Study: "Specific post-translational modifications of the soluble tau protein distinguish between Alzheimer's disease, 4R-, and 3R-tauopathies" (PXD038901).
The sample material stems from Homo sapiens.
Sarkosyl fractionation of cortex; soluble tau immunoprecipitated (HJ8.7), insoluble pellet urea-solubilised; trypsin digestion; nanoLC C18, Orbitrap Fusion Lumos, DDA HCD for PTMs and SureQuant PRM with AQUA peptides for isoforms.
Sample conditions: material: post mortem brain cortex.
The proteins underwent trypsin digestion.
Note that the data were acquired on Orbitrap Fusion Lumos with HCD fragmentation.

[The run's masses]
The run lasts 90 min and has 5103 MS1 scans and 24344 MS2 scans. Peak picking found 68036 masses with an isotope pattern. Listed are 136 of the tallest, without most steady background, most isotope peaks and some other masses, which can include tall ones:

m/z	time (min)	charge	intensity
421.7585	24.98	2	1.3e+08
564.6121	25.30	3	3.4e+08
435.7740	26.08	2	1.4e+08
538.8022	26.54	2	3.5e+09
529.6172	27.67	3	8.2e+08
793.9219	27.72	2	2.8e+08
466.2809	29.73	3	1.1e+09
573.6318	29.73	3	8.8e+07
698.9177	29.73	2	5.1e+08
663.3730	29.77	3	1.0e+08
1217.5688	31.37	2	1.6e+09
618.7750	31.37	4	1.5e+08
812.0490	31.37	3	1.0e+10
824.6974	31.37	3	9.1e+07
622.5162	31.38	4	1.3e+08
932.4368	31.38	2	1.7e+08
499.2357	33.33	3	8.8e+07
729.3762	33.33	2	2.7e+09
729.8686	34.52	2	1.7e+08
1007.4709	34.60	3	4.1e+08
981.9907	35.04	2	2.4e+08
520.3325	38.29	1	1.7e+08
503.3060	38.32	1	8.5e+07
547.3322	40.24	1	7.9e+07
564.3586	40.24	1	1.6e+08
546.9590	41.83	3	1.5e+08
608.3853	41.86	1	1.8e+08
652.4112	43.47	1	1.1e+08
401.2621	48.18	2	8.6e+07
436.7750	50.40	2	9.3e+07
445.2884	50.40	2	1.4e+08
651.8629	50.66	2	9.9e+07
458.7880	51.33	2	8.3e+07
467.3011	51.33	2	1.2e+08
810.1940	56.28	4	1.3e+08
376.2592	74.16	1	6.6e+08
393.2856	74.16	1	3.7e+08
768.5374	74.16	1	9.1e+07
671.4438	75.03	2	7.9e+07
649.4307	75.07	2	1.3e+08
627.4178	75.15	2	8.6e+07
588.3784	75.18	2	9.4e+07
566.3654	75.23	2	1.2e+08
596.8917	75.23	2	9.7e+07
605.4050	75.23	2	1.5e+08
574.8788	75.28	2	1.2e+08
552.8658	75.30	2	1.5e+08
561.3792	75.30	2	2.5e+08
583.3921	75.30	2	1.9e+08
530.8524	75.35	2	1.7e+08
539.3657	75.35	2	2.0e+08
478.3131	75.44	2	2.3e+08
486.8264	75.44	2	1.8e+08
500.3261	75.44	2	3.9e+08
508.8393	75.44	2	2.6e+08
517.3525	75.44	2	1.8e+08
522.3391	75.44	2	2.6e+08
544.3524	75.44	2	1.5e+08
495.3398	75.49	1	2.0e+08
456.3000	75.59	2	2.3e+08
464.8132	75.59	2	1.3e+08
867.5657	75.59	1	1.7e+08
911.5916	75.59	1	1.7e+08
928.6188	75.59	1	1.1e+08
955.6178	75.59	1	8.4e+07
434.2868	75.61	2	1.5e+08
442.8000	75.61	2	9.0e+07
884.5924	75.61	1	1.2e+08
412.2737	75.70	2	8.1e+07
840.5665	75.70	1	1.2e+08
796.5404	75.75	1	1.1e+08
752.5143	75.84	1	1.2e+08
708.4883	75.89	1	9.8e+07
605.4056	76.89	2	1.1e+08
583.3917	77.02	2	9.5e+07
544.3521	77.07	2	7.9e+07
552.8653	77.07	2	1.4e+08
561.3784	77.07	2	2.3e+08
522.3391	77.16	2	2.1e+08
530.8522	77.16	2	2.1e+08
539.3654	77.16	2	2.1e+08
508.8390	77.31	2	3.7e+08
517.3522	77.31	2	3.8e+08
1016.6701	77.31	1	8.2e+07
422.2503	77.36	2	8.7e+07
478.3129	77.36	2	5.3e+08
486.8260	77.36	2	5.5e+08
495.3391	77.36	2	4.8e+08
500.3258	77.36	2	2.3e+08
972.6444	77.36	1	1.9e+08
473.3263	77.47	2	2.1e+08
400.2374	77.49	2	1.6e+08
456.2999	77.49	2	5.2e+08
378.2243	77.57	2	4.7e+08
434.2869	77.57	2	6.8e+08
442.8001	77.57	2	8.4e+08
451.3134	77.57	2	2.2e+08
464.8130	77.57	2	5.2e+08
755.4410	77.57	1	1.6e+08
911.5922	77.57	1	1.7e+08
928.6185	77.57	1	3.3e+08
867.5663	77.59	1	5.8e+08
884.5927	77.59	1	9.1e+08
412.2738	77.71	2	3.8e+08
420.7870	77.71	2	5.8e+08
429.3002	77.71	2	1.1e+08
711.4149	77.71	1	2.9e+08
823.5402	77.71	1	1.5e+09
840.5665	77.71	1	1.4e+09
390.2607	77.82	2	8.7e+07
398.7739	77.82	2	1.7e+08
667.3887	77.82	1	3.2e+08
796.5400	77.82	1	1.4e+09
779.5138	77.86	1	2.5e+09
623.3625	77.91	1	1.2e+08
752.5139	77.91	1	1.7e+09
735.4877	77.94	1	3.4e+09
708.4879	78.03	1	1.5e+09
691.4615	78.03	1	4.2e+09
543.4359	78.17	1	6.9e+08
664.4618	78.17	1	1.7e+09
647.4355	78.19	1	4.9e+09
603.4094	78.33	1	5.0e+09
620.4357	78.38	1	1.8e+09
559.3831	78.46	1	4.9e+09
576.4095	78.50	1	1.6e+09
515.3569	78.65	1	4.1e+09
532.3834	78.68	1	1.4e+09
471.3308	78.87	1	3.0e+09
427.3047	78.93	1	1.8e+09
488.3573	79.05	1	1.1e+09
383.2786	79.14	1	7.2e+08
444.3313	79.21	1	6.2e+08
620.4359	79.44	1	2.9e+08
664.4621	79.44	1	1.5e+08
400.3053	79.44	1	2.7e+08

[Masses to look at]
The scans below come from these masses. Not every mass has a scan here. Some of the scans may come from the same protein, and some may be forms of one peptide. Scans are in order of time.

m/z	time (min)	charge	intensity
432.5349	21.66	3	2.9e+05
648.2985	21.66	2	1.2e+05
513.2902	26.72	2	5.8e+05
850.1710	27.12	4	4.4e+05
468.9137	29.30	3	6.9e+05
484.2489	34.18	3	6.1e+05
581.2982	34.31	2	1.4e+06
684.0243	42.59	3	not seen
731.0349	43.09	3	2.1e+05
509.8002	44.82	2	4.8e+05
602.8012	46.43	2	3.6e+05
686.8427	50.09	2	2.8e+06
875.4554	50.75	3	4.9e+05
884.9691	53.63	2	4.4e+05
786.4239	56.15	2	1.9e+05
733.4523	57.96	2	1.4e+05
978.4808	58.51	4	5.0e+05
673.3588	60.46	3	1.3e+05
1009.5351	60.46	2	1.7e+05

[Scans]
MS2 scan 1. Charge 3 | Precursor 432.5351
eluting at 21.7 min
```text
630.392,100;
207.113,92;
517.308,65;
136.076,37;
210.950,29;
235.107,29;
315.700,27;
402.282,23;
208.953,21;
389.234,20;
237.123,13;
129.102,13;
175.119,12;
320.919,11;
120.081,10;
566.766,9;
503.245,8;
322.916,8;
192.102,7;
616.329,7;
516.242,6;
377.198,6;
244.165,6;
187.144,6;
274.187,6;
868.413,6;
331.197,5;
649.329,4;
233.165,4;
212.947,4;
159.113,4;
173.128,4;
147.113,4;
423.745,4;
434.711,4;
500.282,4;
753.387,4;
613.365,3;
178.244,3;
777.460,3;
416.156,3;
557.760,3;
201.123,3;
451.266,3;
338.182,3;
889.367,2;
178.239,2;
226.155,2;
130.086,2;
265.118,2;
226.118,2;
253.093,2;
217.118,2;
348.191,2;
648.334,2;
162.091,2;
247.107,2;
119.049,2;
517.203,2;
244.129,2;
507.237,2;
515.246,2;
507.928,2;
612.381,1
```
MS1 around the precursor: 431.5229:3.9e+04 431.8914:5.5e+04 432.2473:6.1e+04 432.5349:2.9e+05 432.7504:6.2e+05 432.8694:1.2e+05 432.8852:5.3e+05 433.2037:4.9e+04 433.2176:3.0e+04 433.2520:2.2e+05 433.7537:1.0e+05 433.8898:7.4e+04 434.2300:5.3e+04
Matches: {"YTYDHLGDSPK": 0.99}
Source protein: NADH-ubiquinone oxidoreductase 75 kDa subunit, mitochondrial (NDUFS1, P28331)
Annotation: y1 (147.11), y2 (244.17), y3 (331.20), y5 (503.25), y6 (616.33), y7 (753.39), y7^2 (377.20), y8 (868.41), y8^2 (434.71), y9^2 (516.24), y10^2 (566.77), b2 (265.12), y1-H2O (129.10), y1-NH3 (130.09), y2-H2O (226.16), y9-H2O^2 (507.24), y10-H2O^2 (557.76), b2-H2O (247.11), a2 (237.12), immonium Y (136.08)

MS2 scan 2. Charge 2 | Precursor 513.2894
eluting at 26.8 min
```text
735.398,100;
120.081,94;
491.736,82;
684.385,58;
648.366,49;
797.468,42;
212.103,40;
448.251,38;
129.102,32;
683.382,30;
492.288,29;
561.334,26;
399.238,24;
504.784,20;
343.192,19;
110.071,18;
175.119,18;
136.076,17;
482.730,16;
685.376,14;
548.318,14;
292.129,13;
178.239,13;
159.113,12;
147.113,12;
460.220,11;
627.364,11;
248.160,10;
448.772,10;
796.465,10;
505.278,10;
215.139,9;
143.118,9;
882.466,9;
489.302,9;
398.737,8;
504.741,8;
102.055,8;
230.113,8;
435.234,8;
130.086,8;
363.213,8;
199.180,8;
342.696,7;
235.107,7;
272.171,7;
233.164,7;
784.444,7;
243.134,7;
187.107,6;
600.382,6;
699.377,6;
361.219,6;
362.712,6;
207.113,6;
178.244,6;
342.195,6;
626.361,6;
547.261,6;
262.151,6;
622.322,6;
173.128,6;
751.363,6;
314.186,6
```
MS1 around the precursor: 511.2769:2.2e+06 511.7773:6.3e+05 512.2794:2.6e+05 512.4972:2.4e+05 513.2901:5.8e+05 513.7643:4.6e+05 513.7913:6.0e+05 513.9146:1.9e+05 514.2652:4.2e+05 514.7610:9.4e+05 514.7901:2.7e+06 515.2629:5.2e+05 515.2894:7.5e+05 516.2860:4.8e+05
Matches: {"[Carbamyl]-SVIGHLQTK": 0.90}
Source protein: Isocitrate dehydrogenase [NAD] subunit beta, mitochondrial (IDH3B, O43837)
Annotation: y1 (147.11), y2 (248.16), y4 (489.30), y5 (626.36), y6 (683.38), y6^2 (342.20), y7 (796.47), y7^2 (398.74), b2 (230.11), y1-H2O (129.10), y1-NH3 (130.09), b2-H2O (212.10), immonium H (110.07)

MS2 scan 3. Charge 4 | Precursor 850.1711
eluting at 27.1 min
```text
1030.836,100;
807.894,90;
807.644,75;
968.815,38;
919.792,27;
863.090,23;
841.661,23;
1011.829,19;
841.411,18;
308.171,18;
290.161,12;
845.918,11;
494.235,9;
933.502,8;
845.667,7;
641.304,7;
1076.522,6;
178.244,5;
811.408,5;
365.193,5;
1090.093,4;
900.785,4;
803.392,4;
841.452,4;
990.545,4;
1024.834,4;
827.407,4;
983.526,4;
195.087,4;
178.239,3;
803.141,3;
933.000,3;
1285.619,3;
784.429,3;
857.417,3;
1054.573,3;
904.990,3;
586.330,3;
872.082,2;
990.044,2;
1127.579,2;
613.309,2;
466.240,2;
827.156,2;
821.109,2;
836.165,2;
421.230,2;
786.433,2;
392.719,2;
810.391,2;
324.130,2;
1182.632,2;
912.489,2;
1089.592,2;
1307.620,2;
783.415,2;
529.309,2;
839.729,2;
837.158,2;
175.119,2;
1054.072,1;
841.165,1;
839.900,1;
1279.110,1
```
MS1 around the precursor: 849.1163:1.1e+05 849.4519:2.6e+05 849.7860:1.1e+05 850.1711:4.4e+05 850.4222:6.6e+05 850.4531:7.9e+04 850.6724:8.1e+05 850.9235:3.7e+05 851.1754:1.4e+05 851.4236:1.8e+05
Matches: {"GLHGEFGLP[Oxidation]GP[Oxidation]AGPRGERGPP[Oxidation]GESGAAGPTGPIGSR": 0.10, "GLHGEFGLP[Oxidation]GPAGP[Oxidation]RGERGPP[Oxidation]GESGAAGPTGPIGSR": 0.10, "GLHGEFGLP[Oxidation]GPAGPRGERGP[Oxidation]P[Oxidation]GESGAAGPTGPIGSR": 0.10, "something unlisted": 0.70}
These differ only in where the modification sits.
Source protein: Collagen alpha-2(I) chain (COL1A2, P08123), if the peptide is right
Annotation (first sequence): y1 (175.12), y5 (529.31), y6 (586.33), y8 (784.43), y8^2 (392.72), y9 (841.45), y9^2 (421.23), y10 (912.49), y11 (983.53), y13 (1127.58), y28^3 (863.09), y29^3 (900.79), y30^3 (919.79), y31^3 (968.82), y32^3 (1011.83), y33^3 (1030.84), y34^3 (1076.52), y34^4 (807.64), b3 (308.17), b4 (365.19), b5 (494.24), b6 (641.30), b8 (811.41), b27^2 (1279.11), b28^2 (1307.62), b28^3 (872.08), y28-NH3^2 (1285.62), b3-H2O (290.16), a5 (466.24), a6 (613.31), a8 (783.42), prec-H2O^4 (845.67), prec-NH3^4 (845.92), internal HG (195.09), internal HGE (324.13), y34^4 13C (807.89)

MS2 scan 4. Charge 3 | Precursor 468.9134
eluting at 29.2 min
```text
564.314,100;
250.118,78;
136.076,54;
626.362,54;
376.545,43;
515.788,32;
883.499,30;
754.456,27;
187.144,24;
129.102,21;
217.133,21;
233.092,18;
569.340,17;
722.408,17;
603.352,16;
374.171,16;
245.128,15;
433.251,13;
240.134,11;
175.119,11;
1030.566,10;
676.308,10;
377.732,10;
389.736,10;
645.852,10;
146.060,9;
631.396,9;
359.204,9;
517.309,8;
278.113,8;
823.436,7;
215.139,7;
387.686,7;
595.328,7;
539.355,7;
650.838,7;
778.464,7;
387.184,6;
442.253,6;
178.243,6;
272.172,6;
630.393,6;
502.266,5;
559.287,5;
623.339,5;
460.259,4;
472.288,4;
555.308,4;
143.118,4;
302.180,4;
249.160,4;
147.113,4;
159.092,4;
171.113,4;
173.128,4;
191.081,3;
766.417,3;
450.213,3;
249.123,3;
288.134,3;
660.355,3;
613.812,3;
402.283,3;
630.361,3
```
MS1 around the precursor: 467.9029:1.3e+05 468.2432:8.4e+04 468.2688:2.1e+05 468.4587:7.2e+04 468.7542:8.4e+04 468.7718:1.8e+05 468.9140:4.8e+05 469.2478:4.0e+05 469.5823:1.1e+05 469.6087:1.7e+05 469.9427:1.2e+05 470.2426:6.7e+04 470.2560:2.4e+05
Matches: {"NYPFEKGPLSPR": 0.99}
Source protein: NADH dehydrogenase [ubiquinone] iron-sulfur protein 8, mitochondrial (NDUFS8, O00217)
Annotation: y1 (175.12), y2 (272.17), y3 (359.20), y4 (472.29), y5 (569.34), y6 (626.36), y7 (754.46), y7^2 (377.73), y8 (883.50), y8^2 (442.25), y9 (1030.57), y9^2 (515.79), y10^2 (564.31), y10^3 (376.55), y11^2 (645.85), b2 (278.11), y8-H2O^2 (433.25), y10-H2O^2 (555.31), a2 (250.12), internal PF-CO (217.13), internal PF (245.13), internal PFE (374.17), internal PFEK (502.27), internal PFEKG (559.29), immonium Y (136.08)

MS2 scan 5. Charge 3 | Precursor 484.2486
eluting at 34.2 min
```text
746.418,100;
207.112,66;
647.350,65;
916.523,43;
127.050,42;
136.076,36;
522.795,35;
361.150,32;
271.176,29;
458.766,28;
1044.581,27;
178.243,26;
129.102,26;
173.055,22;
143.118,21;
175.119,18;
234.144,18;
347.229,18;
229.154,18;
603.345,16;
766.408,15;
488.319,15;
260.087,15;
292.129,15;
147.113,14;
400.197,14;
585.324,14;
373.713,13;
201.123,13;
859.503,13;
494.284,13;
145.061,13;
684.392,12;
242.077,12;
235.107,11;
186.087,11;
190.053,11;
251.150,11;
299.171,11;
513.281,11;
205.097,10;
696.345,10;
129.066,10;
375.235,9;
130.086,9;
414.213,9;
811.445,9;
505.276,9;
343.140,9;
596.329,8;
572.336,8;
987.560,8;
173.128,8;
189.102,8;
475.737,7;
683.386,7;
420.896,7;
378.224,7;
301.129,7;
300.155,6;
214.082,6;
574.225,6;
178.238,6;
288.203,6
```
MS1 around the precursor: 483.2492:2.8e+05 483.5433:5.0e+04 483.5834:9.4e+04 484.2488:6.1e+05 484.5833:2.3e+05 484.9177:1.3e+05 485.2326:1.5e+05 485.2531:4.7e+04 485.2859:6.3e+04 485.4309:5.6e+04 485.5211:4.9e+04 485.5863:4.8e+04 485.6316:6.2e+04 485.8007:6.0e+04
Matches: {"GDSFGAGIVYHLSK": 0.99}
Source protein: Excitatory amino acid transporter 2 (SLC1A2, P43004)
Annotation: y1 (147.11), y2 (234.14), y3 (347.23), y5 (647.35), y6 (746.42), y6^2 (373.71), y7 (859.50), y8 (916.52), y8^2 (458.77), y9 (987.56), y9^2 (494.28), y10 (1044.58), y10^2 (522.80), y11^2 (596.33), b2 (173.06), b3 (260.09), y1-H2O (129.10), y1-NH3 (130.09), b3-H2O (242.08), b7-H2O (574.23), a2 (145.06), internal GA (129.07), internal LS-CO (173.13), internal GAG (186.09), internal LS (201.12), internal FG (205.10), internal SF-CO (207.11), internal SF (235.11), internal HL (251.15), internal SFG (292.13), internal GAGI (299.17), internal YH (301.13), internal VYH (400.20), internal YHL (414.21), internal IVYH (513.28), immonium Y (136.08)

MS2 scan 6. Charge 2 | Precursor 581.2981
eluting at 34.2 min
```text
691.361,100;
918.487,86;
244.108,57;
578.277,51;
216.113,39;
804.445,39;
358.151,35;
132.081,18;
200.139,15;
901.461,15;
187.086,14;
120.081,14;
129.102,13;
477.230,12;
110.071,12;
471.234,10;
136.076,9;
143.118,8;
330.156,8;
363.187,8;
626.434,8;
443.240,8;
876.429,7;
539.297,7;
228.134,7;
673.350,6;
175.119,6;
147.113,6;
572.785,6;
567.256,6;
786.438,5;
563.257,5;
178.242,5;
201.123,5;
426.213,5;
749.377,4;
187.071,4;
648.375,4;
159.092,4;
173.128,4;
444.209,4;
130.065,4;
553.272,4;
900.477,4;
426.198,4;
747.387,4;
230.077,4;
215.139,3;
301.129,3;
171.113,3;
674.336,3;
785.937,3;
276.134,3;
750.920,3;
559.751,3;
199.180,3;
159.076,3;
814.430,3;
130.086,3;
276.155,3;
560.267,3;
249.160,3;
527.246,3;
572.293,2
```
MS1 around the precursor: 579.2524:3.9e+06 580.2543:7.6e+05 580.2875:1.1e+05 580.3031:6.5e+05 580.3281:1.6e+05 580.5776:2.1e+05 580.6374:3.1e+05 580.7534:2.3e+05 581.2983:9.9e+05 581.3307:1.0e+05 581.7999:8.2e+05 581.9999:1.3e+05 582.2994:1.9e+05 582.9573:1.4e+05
Matches: {"GWNILTNSEK": 0.99}
Source protein: NADH-ubiquinone oxidoreductase 75 kDa subunit, mitochondrial (NDUFS1, P28331)
Annotation: y1 (147.11), y2 (276.16), y3 (363.19), y4 (477.23), y5 (578.28), y6 (691.36), y7 (804.45), y8 (918.49), b2 (244.11), b3 (358.15), b4 (471.23), y1-H2O (129.10), y1-NH3 (130.09), y5-H2O (560.27), y6-H2O (673.35), y6-NH3 (674.34), y7-H2O (786.44), y8-H2O (900.48), y8-NH3 (901.46), a2 (216.11), a3 (330.16), a4 (443.24), prec-H2O^2 (572.29), prec-NH3^2 (572.79), internal NI-CO (200.14), internal LT (215.14), internal NI (228.13), internal WN (301.13), immonium W (159.09)

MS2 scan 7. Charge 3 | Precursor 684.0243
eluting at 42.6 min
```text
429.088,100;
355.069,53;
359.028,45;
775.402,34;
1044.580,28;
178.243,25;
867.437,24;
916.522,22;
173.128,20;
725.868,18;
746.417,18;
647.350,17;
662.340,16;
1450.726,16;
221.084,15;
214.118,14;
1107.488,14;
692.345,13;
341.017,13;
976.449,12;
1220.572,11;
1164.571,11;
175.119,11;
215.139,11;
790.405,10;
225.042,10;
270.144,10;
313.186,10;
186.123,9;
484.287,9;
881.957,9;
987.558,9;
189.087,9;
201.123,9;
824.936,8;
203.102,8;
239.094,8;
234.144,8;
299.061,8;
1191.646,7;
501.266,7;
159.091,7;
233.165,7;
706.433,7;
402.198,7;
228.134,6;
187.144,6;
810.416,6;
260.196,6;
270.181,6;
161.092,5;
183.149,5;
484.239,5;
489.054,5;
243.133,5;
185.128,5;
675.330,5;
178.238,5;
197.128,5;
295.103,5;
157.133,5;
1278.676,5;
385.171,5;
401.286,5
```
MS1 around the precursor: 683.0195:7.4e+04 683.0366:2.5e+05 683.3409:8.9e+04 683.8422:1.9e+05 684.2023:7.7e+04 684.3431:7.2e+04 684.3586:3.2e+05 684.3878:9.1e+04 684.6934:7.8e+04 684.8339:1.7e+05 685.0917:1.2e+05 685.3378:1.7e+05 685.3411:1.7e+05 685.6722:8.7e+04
Relative to scan 5, the neutral mass is about 599.33 Da heavier. Shared peaks include scan 5's y2, y5, y6, y8, y9 and y10.
Matches: {"TSVNVVGDSFGAGIVYHLSK": 0.99}
Source protein: Excitatory amino acid transporter 2 (SLC1A2, P43004)
Annotation: y2 (234.14), y4 (484.29), y5 (647.35), y6 (746.42), y8 (916.52), y9 (987.56), y10 (1044.58), y11 (1191.65), y12 (1278.68), y14 (1450.73), y14^2 (725.87), y15^2 (775.40), y16^2 (824.94), y17^2 (881.96), b2 (189.09), b4 (402.20), b5 (501.27), b3-H2O (270.14), b4-NH3 (385.17), b5-NH3 (484.24), a2 (161.09), internal GIV (270.18), internal VNV (313.19)

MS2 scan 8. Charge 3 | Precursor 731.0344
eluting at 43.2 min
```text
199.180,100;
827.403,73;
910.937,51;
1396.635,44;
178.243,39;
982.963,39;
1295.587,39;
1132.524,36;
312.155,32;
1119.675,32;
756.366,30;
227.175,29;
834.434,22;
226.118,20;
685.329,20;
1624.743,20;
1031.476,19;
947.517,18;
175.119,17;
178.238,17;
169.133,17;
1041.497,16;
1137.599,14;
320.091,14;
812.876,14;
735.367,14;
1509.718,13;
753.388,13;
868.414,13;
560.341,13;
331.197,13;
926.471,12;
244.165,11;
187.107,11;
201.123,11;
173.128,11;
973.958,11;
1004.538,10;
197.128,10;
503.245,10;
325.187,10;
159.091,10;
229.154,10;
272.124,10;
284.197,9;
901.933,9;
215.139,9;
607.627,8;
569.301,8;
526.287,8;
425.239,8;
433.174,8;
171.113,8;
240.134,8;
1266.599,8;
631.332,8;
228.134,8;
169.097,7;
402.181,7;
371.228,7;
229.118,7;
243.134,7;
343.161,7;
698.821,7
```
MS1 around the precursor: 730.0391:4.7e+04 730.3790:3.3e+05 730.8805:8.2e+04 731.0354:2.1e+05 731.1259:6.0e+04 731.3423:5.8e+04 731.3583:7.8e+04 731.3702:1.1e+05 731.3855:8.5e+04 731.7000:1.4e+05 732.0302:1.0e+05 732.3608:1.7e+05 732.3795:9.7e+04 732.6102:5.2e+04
Against scan 1, this peptide measures about 895.50 Da heavier. Recurring here: scan 1's y2, y3, y5, y7 and y8.
Matches: {"LIGSPVDLTYTYDHLGDSPK": 0.99}
Source protein: NADH-ubiquinone oxidoreductase 75 kDa subunit, mitochondrial (NDUFS1, P28331)
Annotation: y2 (244.17), y3 (331.20), y5 (503.25), y7 (753.39), y8 (868.41), y9 (1031.48), y10 (1132.52), y11 (1295.59), y12 (1396.64), y12^2 (698.82), y13 (1509.72), y14 (1624.74), y14^2 (812.88), y16^2 (910.94), y18^2 (982.96), b2 (227.18), b3 (284.20), b4 (371.23), y16-H2O^2 (901.93), y18-H2O^2 (973.96), a2 (199.18), internal PV-CO (169.13), internal IG (171.11), internal PV (197.13), internal DL-CO (201.12), internal LT (215.14), internal DL (229.12), internal PVD (312.16), internal PVDL (425.24), internal PVDLT (526.29)

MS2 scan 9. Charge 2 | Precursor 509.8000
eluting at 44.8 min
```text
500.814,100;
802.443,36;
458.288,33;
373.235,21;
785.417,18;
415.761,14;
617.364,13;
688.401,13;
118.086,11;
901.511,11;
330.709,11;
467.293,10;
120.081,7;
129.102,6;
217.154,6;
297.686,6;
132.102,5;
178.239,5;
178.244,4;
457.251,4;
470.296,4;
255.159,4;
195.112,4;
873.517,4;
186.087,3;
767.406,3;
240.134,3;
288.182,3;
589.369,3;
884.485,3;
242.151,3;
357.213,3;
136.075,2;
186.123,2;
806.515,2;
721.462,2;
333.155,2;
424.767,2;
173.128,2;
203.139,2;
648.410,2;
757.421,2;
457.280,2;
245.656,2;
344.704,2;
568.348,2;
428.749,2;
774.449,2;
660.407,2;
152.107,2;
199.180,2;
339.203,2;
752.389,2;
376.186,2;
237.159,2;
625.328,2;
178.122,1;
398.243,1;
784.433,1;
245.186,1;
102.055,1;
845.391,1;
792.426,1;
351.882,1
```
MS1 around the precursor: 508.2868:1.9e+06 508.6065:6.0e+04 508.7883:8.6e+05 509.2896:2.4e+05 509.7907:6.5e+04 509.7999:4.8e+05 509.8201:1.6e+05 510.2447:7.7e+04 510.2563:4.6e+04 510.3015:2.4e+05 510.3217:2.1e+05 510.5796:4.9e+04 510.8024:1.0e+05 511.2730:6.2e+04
Matches: {"KLDLFANVV": 0.99}
Source protein: Isocitrate dehydrogenase [NAD] subunit beta, mitochondrial (IDH3B, O43837)
Annotation: y1 (118.09), y2 (217.15), b3 (357.21), b4 (470.30), b5 (617.36), b6 (688.40), b6^2 (344.70), b7 (802.44), b8 (901.51), b3-H2O (339.20), b7-H2O (784.43), b7-NH3 (785.42), b8-NH3 (884.49), a5 (589.37), a6 (660.41), a7 (774.45), a8 (873.52), internal FAN (333.16), internal DLF (376.19), immonium F (120.08)

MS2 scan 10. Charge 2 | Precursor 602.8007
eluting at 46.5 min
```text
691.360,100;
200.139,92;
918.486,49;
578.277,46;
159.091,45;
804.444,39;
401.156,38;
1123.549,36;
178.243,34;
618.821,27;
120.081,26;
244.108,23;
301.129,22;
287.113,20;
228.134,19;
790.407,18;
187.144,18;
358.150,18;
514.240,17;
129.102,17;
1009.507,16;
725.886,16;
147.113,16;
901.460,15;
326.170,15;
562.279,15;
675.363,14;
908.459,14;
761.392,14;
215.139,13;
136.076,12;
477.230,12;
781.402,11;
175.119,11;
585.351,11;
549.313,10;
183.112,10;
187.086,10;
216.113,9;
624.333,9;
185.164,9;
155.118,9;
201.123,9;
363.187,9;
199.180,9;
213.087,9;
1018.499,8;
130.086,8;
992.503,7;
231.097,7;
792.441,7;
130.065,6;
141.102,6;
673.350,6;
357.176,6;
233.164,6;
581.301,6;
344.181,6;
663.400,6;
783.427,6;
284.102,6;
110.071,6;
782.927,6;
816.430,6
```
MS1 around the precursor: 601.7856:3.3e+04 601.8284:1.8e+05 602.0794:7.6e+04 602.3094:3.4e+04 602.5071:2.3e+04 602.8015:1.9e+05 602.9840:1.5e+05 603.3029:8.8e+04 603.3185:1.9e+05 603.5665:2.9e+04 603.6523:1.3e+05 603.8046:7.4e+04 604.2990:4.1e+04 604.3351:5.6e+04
Against scan 6, this peptide measures about 43.01 Da heavier. Recurring here: that scan's y1, y3, y4, y5, y6, y7 and y8. Moved by the same mass: scan 6's b2 to 287.11, b3 to 401.16, b4 to 514.24.
Matches: {"[Carbamyl]-GWNILTNSEK": 0.85, "something unlisted": 0.15}
Source protein: NADH-ubiquinone oxidoreductase 75 kDa subunit, mitochondrial (NDUFS1, P28331)
Annotation: y1 (147.11), y3 (363.19), y4 (477.23), y5 (578.28), y6 (691.36), y7 (804.44), y8 (918.49), b2 (287.11), b3 (401.16), b4 (514.24), y1-H2O (129.10), y1-NH3 (130.09), y6-H2O (673.35), y8-NH3 (901.46), immonium W (159.09)

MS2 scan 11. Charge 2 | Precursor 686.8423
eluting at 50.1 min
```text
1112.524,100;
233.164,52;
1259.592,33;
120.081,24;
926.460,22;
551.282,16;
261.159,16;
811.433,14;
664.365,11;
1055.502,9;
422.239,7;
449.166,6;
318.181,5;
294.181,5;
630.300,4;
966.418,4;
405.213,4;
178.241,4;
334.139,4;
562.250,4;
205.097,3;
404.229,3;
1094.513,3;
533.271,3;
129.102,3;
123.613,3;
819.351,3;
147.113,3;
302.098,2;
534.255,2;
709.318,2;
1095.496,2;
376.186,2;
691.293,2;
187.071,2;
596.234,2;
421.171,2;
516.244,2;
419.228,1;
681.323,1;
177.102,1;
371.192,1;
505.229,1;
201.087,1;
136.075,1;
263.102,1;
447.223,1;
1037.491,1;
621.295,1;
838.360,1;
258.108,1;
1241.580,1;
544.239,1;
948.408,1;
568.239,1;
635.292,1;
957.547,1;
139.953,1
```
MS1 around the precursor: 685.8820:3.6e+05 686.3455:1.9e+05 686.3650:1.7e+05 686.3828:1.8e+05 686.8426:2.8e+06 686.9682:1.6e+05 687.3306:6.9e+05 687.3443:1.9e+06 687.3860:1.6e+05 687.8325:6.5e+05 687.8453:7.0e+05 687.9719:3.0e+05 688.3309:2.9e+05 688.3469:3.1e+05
Matches: {"IFGEDFIEQFK": 0.99}
Source protein: Heat shock 70 kDa protein 12A (HSPA12A, O43301)
Annotation: y1 (147.11), y2 (294.18), y3 (422.24), y4 (551.28), y5 (664.37), y6 (811.43), y7 (926.46), y8 (1055.50), y9 (1112.52), y10 (1259.59), y10^2 (630.30), b2 (261.16), b3 (318.18), b4 (447.22), b5 (562.25), b6 (709.32), y1-H2O (129.10), y3-H2O (404.23), y3-NH3 (405.21), y4-H2O (533.27), y4-NH3 (534.26), y8-H2O (1037.49), y9-H2O (1094.51), y9-NH3 (1095.50), y10-H2O (1241.58), y10-H2O^2 (621.30), b5-H2O (544.24), a2 (233.16), a4 (419.23), a6 (681.32), internal FG-CO (177.10), internal GE (187.07), internal FG (205.10), internal EQ (258.11), internal DF (263.10), internal GED (302.10), internal FGE (334.14), internal IEQ (371.19), internal DFI (376.19), internal FGED (449.17), internal EDFI (505.23), immonium F (120.08)

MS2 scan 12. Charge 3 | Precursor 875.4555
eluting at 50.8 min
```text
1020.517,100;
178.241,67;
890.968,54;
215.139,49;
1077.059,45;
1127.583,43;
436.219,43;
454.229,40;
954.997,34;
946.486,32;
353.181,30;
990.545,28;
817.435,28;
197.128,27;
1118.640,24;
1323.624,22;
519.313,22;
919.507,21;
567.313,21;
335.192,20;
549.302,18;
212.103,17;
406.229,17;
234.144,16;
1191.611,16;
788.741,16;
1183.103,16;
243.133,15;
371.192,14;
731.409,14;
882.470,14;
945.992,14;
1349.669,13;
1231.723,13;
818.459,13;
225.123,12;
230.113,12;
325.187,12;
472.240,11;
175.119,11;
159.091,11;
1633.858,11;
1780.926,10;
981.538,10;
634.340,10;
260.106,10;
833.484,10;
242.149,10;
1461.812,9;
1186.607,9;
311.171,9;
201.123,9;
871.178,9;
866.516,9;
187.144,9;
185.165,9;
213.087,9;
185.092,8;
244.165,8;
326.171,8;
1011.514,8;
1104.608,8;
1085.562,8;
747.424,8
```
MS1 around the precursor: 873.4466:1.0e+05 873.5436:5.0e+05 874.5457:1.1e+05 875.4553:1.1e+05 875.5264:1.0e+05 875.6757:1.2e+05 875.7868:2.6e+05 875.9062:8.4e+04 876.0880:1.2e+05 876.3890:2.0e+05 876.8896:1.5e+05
Matches: {"EIQTLMQFGDTEIKATAIDIATSK": 0.99}
Source protein: Heat shock 70 kDa protein 12A (HSPA12A, O43301)
Annotation: y2 (234.14), y3 (335.19), y4 (406.23), y5 (519.31), y6 (634.34), y7 (747.42), y8 (818.46), y9 (919.51), y10 (990.55), y11 (1118.64), y12 (1231.72), y14 (1461.81), y14^2 (731.41), y16 (1633.86), y16^2 (817.44), y17 (1780.93), y17^2 (890.97), y18^2 (955.00), y19^2 (1020.52), y20^2 (1077.06), y21^2 (1127.58), y22^2 (1191.61), b2 (243.13), b3 (371.19), b4 (472.24), y18-H2O^2 (945.99), y18-NH3^2 (946.49), y19-H2O^2 (1011.51), y22-NH3^2 (1183.10), b2-H2O (225.12), b3-H2O (353.18), b4-H2O (454.23), b5-H2O (567.31), a2 (215.14), internal QT-H2O (212.10), internal QT (230.11), internal IQ (242.15), internal MQ (260.11)

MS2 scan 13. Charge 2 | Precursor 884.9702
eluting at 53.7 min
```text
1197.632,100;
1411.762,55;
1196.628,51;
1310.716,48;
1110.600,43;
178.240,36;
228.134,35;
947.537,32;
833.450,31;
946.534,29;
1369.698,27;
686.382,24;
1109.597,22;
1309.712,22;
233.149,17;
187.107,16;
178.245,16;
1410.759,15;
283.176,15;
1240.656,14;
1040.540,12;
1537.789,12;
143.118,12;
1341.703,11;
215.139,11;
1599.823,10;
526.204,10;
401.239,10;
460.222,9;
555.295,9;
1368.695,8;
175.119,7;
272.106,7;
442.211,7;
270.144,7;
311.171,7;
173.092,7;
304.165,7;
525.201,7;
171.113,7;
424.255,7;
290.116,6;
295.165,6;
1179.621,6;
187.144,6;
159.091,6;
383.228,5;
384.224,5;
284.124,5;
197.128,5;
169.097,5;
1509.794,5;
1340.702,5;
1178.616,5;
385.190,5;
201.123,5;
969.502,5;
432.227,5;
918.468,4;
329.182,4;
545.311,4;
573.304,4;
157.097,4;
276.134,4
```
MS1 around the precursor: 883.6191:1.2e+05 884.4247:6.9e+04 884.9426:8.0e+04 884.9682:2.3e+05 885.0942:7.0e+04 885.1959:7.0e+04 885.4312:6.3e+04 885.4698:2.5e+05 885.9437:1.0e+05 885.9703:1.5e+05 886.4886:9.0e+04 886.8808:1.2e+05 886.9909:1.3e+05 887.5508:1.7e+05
Matches: {"GLGMTLSYLFREPATI": 0.99}
Source protein: NADH dehydrogenase [ubiquinone] iron-sulfur protein 8, mitochondrial (NDUFS8, O00217)
Annotation: y2 (233.15), y4 (401.24), y6 (686.38), y7 (833.45), y8 (946.53), y9 (1109.60), y10 (1196.63), y11 (1309.71), y12 (1410.76), b2 (171.11), b3 (228.13), b5 (460.22), b6 (573.30), b12 (1368.70), y2-H2O (215.14), y4-H2O (383.23), y10-H2O (1178.62), b5-H2O (442.21), b9-H2O (918.47), a2 (143.12), a5 (432.23), a6 (545.31), a12 (1340.70), internal PAT (270.14), internal GMT-H2O (272.11), internal GMT (290.12), y8 13C (947.54), y10-H2O 13C (1179.62)

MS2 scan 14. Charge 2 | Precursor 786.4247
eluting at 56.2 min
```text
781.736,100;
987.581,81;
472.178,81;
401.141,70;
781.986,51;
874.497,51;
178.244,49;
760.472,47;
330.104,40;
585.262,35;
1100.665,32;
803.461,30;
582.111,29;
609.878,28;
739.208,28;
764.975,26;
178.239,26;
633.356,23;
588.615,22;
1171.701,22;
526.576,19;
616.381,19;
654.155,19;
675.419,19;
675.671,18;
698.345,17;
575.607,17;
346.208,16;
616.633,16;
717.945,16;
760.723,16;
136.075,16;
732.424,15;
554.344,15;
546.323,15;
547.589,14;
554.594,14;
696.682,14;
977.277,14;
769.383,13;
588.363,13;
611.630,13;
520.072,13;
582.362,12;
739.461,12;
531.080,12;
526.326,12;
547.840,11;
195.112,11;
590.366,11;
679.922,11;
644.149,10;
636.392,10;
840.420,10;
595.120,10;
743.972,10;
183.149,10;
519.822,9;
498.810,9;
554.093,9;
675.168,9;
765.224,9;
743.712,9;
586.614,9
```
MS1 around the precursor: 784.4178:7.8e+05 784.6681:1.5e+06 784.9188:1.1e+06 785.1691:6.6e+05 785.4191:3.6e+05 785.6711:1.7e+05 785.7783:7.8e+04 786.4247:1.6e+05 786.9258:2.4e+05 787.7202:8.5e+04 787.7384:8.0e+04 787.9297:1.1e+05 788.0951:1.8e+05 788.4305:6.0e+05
Matches: {"[Carbamyl]-NDGAAILAAVSSIAQK": 0.90}
Source protein: NADH-ubiquinone oxidoreductase 75 kDa subunit, mitochondrial (NDUFS1, P28331)
Annotation: y3 (346.21), y5 (546.32), y6 (633.36), y7 (732.42), y8 (803.46), y9 (874.50), y10 (987.58), y11 (1100.67), y12 (1171.70), b3 (330.10), b4 (401.14), b5 (472.18), b6 (585.26), b7 (698.35), b8 (769.38), b9 (840.42)

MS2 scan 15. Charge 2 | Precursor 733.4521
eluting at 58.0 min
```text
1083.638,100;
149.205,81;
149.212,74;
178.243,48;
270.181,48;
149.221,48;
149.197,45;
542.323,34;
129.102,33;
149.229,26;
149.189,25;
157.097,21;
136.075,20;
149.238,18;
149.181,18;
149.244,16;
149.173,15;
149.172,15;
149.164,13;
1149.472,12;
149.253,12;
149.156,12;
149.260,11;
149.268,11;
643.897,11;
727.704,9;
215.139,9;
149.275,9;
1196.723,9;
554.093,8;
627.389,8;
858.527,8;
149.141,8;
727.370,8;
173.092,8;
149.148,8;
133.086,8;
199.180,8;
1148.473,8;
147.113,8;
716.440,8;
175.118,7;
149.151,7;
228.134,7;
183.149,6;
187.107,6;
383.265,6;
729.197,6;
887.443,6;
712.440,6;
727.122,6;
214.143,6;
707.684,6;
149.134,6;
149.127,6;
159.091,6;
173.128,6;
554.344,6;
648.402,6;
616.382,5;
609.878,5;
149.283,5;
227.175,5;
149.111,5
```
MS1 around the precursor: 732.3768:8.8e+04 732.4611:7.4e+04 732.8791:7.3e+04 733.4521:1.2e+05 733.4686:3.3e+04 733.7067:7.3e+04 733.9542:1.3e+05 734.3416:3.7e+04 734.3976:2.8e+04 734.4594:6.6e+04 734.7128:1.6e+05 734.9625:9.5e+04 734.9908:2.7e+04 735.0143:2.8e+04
Matches: {"[Carbamyl]-IIIPQDVGLTILK": 0.40, "something unlisted": 0.60}
Source protein: Heat shock 70 kDa protein 12A (HSPA12A, O43301), if the peptide is right
Annotation: y1 (147.11), y8 (858.53), y10 (1083.64), y10^2 (542.32), y11 (1196.72), b1 (157.10), b2 (270.18), b3 (383.27), a1 (129.10)

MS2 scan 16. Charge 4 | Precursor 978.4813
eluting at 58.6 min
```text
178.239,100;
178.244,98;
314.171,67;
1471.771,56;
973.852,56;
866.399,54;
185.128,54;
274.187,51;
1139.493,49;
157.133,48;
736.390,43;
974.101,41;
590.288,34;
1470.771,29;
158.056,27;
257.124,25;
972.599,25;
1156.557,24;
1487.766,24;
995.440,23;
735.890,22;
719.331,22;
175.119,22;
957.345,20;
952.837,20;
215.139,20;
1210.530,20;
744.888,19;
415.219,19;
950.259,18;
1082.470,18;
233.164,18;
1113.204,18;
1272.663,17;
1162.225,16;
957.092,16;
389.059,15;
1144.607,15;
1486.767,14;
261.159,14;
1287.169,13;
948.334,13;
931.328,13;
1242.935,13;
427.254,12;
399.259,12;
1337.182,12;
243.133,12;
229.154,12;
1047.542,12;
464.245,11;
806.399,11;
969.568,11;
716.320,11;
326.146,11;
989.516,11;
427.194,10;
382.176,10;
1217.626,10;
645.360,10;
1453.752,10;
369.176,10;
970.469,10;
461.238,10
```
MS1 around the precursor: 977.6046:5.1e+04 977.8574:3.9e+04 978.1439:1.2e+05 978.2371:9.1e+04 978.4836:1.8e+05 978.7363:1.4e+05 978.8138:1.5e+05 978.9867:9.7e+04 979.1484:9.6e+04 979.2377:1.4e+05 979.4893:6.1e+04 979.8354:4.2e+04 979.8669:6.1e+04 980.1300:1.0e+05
Matches: {"ALEIFAYALQ[Deamidated]YFKEQALKELSDQAGSEFENSDVR": 0.35, "ALEIFAYALQYFKEQ[Deamidated]ALKELSDQAGSEFENSDVR": 0.30, "ALEIFAYALQYFKEQALKELSDQ[Deamidated]AGSEFENSDVR": 0.10, "something unlisted": 0.25}
These differ only in where the modification sits.
Source protein: Heat shock 70 kDa protein 12A (HSPA12A, O43301), if the peptide is right
Annotation (first sequence): y1 (175.12), y2 (274.19), y5 (590.29), y6 (719.33), y7 (866.40), y8 (995.44), y9 (1082.47), y10 (1139.49), y11 (1210.53), y29^3 (1113.20), y30^3 (1162.23), y32^3 (1242.94), b2 (185.13), b3 (314.17), b4 (427.25), b6 (645.36), b22^2 (1287.17), a2 (157.13), a4 (399.26), internal QAG (257.12), internal FAY (382.18), internal EIFA (461.24)

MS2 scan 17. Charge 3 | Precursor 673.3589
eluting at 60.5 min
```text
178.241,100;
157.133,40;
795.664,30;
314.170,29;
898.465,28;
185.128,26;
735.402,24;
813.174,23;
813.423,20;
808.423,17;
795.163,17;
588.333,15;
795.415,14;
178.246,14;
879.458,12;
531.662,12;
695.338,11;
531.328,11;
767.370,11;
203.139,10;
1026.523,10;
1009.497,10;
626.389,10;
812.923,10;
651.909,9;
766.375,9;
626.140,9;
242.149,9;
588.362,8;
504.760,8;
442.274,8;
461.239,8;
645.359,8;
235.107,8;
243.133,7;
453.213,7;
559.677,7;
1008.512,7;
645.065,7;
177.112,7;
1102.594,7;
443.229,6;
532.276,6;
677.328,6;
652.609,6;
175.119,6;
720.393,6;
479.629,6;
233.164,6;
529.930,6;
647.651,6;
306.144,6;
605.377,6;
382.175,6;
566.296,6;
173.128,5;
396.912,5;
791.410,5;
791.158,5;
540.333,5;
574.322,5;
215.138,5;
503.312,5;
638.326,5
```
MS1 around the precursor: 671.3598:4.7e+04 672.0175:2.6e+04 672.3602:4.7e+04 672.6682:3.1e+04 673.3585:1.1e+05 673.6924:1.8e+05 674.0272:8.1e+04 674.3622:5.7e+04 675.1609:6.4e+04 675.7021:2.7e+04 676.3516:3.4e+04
Matches: {"ALEIFAYALQYFKEQAL": 0.98}
Source protein: Heat shock 70 kDa protein 12A (HSPA12A, O43301)
Annotation: y2 (203.14), y5 (588.33), y6 (735.40), y7 (898.47), y8 (1026.52), b2 (185.13), b3 (314.17), b5 (574.32), b6 (645.36), b7 (808.42), b8 (879.46), y8-H2O (1008.51), y8-NH3 (1009.50), y8-H2O^2 (504.76), b10-H2O (1102.59), a2 (157.13), internal AYA (306.14), internal FAY (382.18), internal FAYA (453.21), internal EIFA (461.24)

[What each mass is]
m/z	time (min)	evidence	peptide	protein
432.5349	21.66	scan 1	YTYDHLGDSPK	NDUFS1
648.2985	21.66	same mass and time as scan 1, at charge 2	YTYDHLGDSPK	NDUFS1
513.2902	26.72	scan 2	[Carbamyl]-SVIGHLQTK	IDH3B
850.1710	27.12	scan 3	GLHGEFGLP[Oxidation]GP[Oxidation]AGPRGERGPP[Oxidation]GESGAAGPTGPIGSR (only a guess)	COL1A2, if the peptide is right
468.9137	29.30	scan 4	NYPFEKGPLSPR	NDUFS8
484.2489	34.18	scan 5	GDSFGAGIVYHLSK	SLC1A2
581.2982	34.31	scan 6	GWNILTNSEK	NDUFS1
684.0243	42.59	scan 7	TSVNVVGDSFGAGIVYHLSK	SLC1A2
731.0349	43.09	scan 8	LIGSPVDLTYTYDHLGDSPK	NDUFS1
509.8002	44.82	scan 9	KLDLFANVV	IDH3B
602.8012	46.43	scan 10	[Carbamyl]-GWNILTNSEK	NDUFS1
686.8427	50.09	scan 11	IFGEDFIEQFK	HSPA12A
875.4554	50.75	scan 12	EIQTLMQFGDTEIKATAIDIATSK	HSPA12A
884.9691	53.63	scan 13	GLGMTLSYLFREPATI	NDUFS8
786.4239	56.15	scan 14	[Carbamyl]-NDGAAILAAVSSIAQK	NDUFS1
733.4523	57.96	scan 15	[Carbamyl]-IIIPQDVGLTILK (only a guess)	HSPA12A, if the peptide is right
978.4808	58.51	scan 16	ALEIFAYALQ[Deamidated]YFKEQALKELSDQAGSEFENSDVR (only a guess)	HSPA12A, if the peptide is right
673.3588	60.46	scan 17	ALEIFAYALQYFKEQAL	HSPA12A
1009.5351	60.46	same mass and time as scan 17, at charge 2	ALEIFAYALQYFKEQAL	HSPA12A

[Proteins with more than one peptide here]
- Scans 1, 6, 8, 10 and 14: 4 peptides of NADH-ubiquinone oxidoreductase 75 kDa subunit, mitochondrial (NDUFS1, P28331). These scans cover residues 99-108, 431-450 and 484-499 of its 727 residues.
- Scans 2 and 9: 2 peptides of Isocitrate dehydrogenase [NAD] subunit beta, mitochondrial (IDH3B, O43837). These scans cover residues 135-143 and 375-383 of its 385 residues.
- Scans 4 and 13: 2 peptides of NADH dehydrogenase [ubiquinone] iron-sulfur protein 8, mitochondrial (NDUFS8, O00217). These scans cover residues 67-94 of its 210 residues.
- Scans 5 and 7: 2 peptides of Excitatory amino acid transporter 2 (SLC1A2, P43004). These scans cover residues 479-498 of its 574 residues.
- Scans 11, 12 and 17: 3 peptides of Heat shock 70 kDa protein 12A (HSPA12A, O43301). These scans cover residues 165-181, 362-372 and 641-664 of its 675 residues. Scans 15 and 16 may belong here too.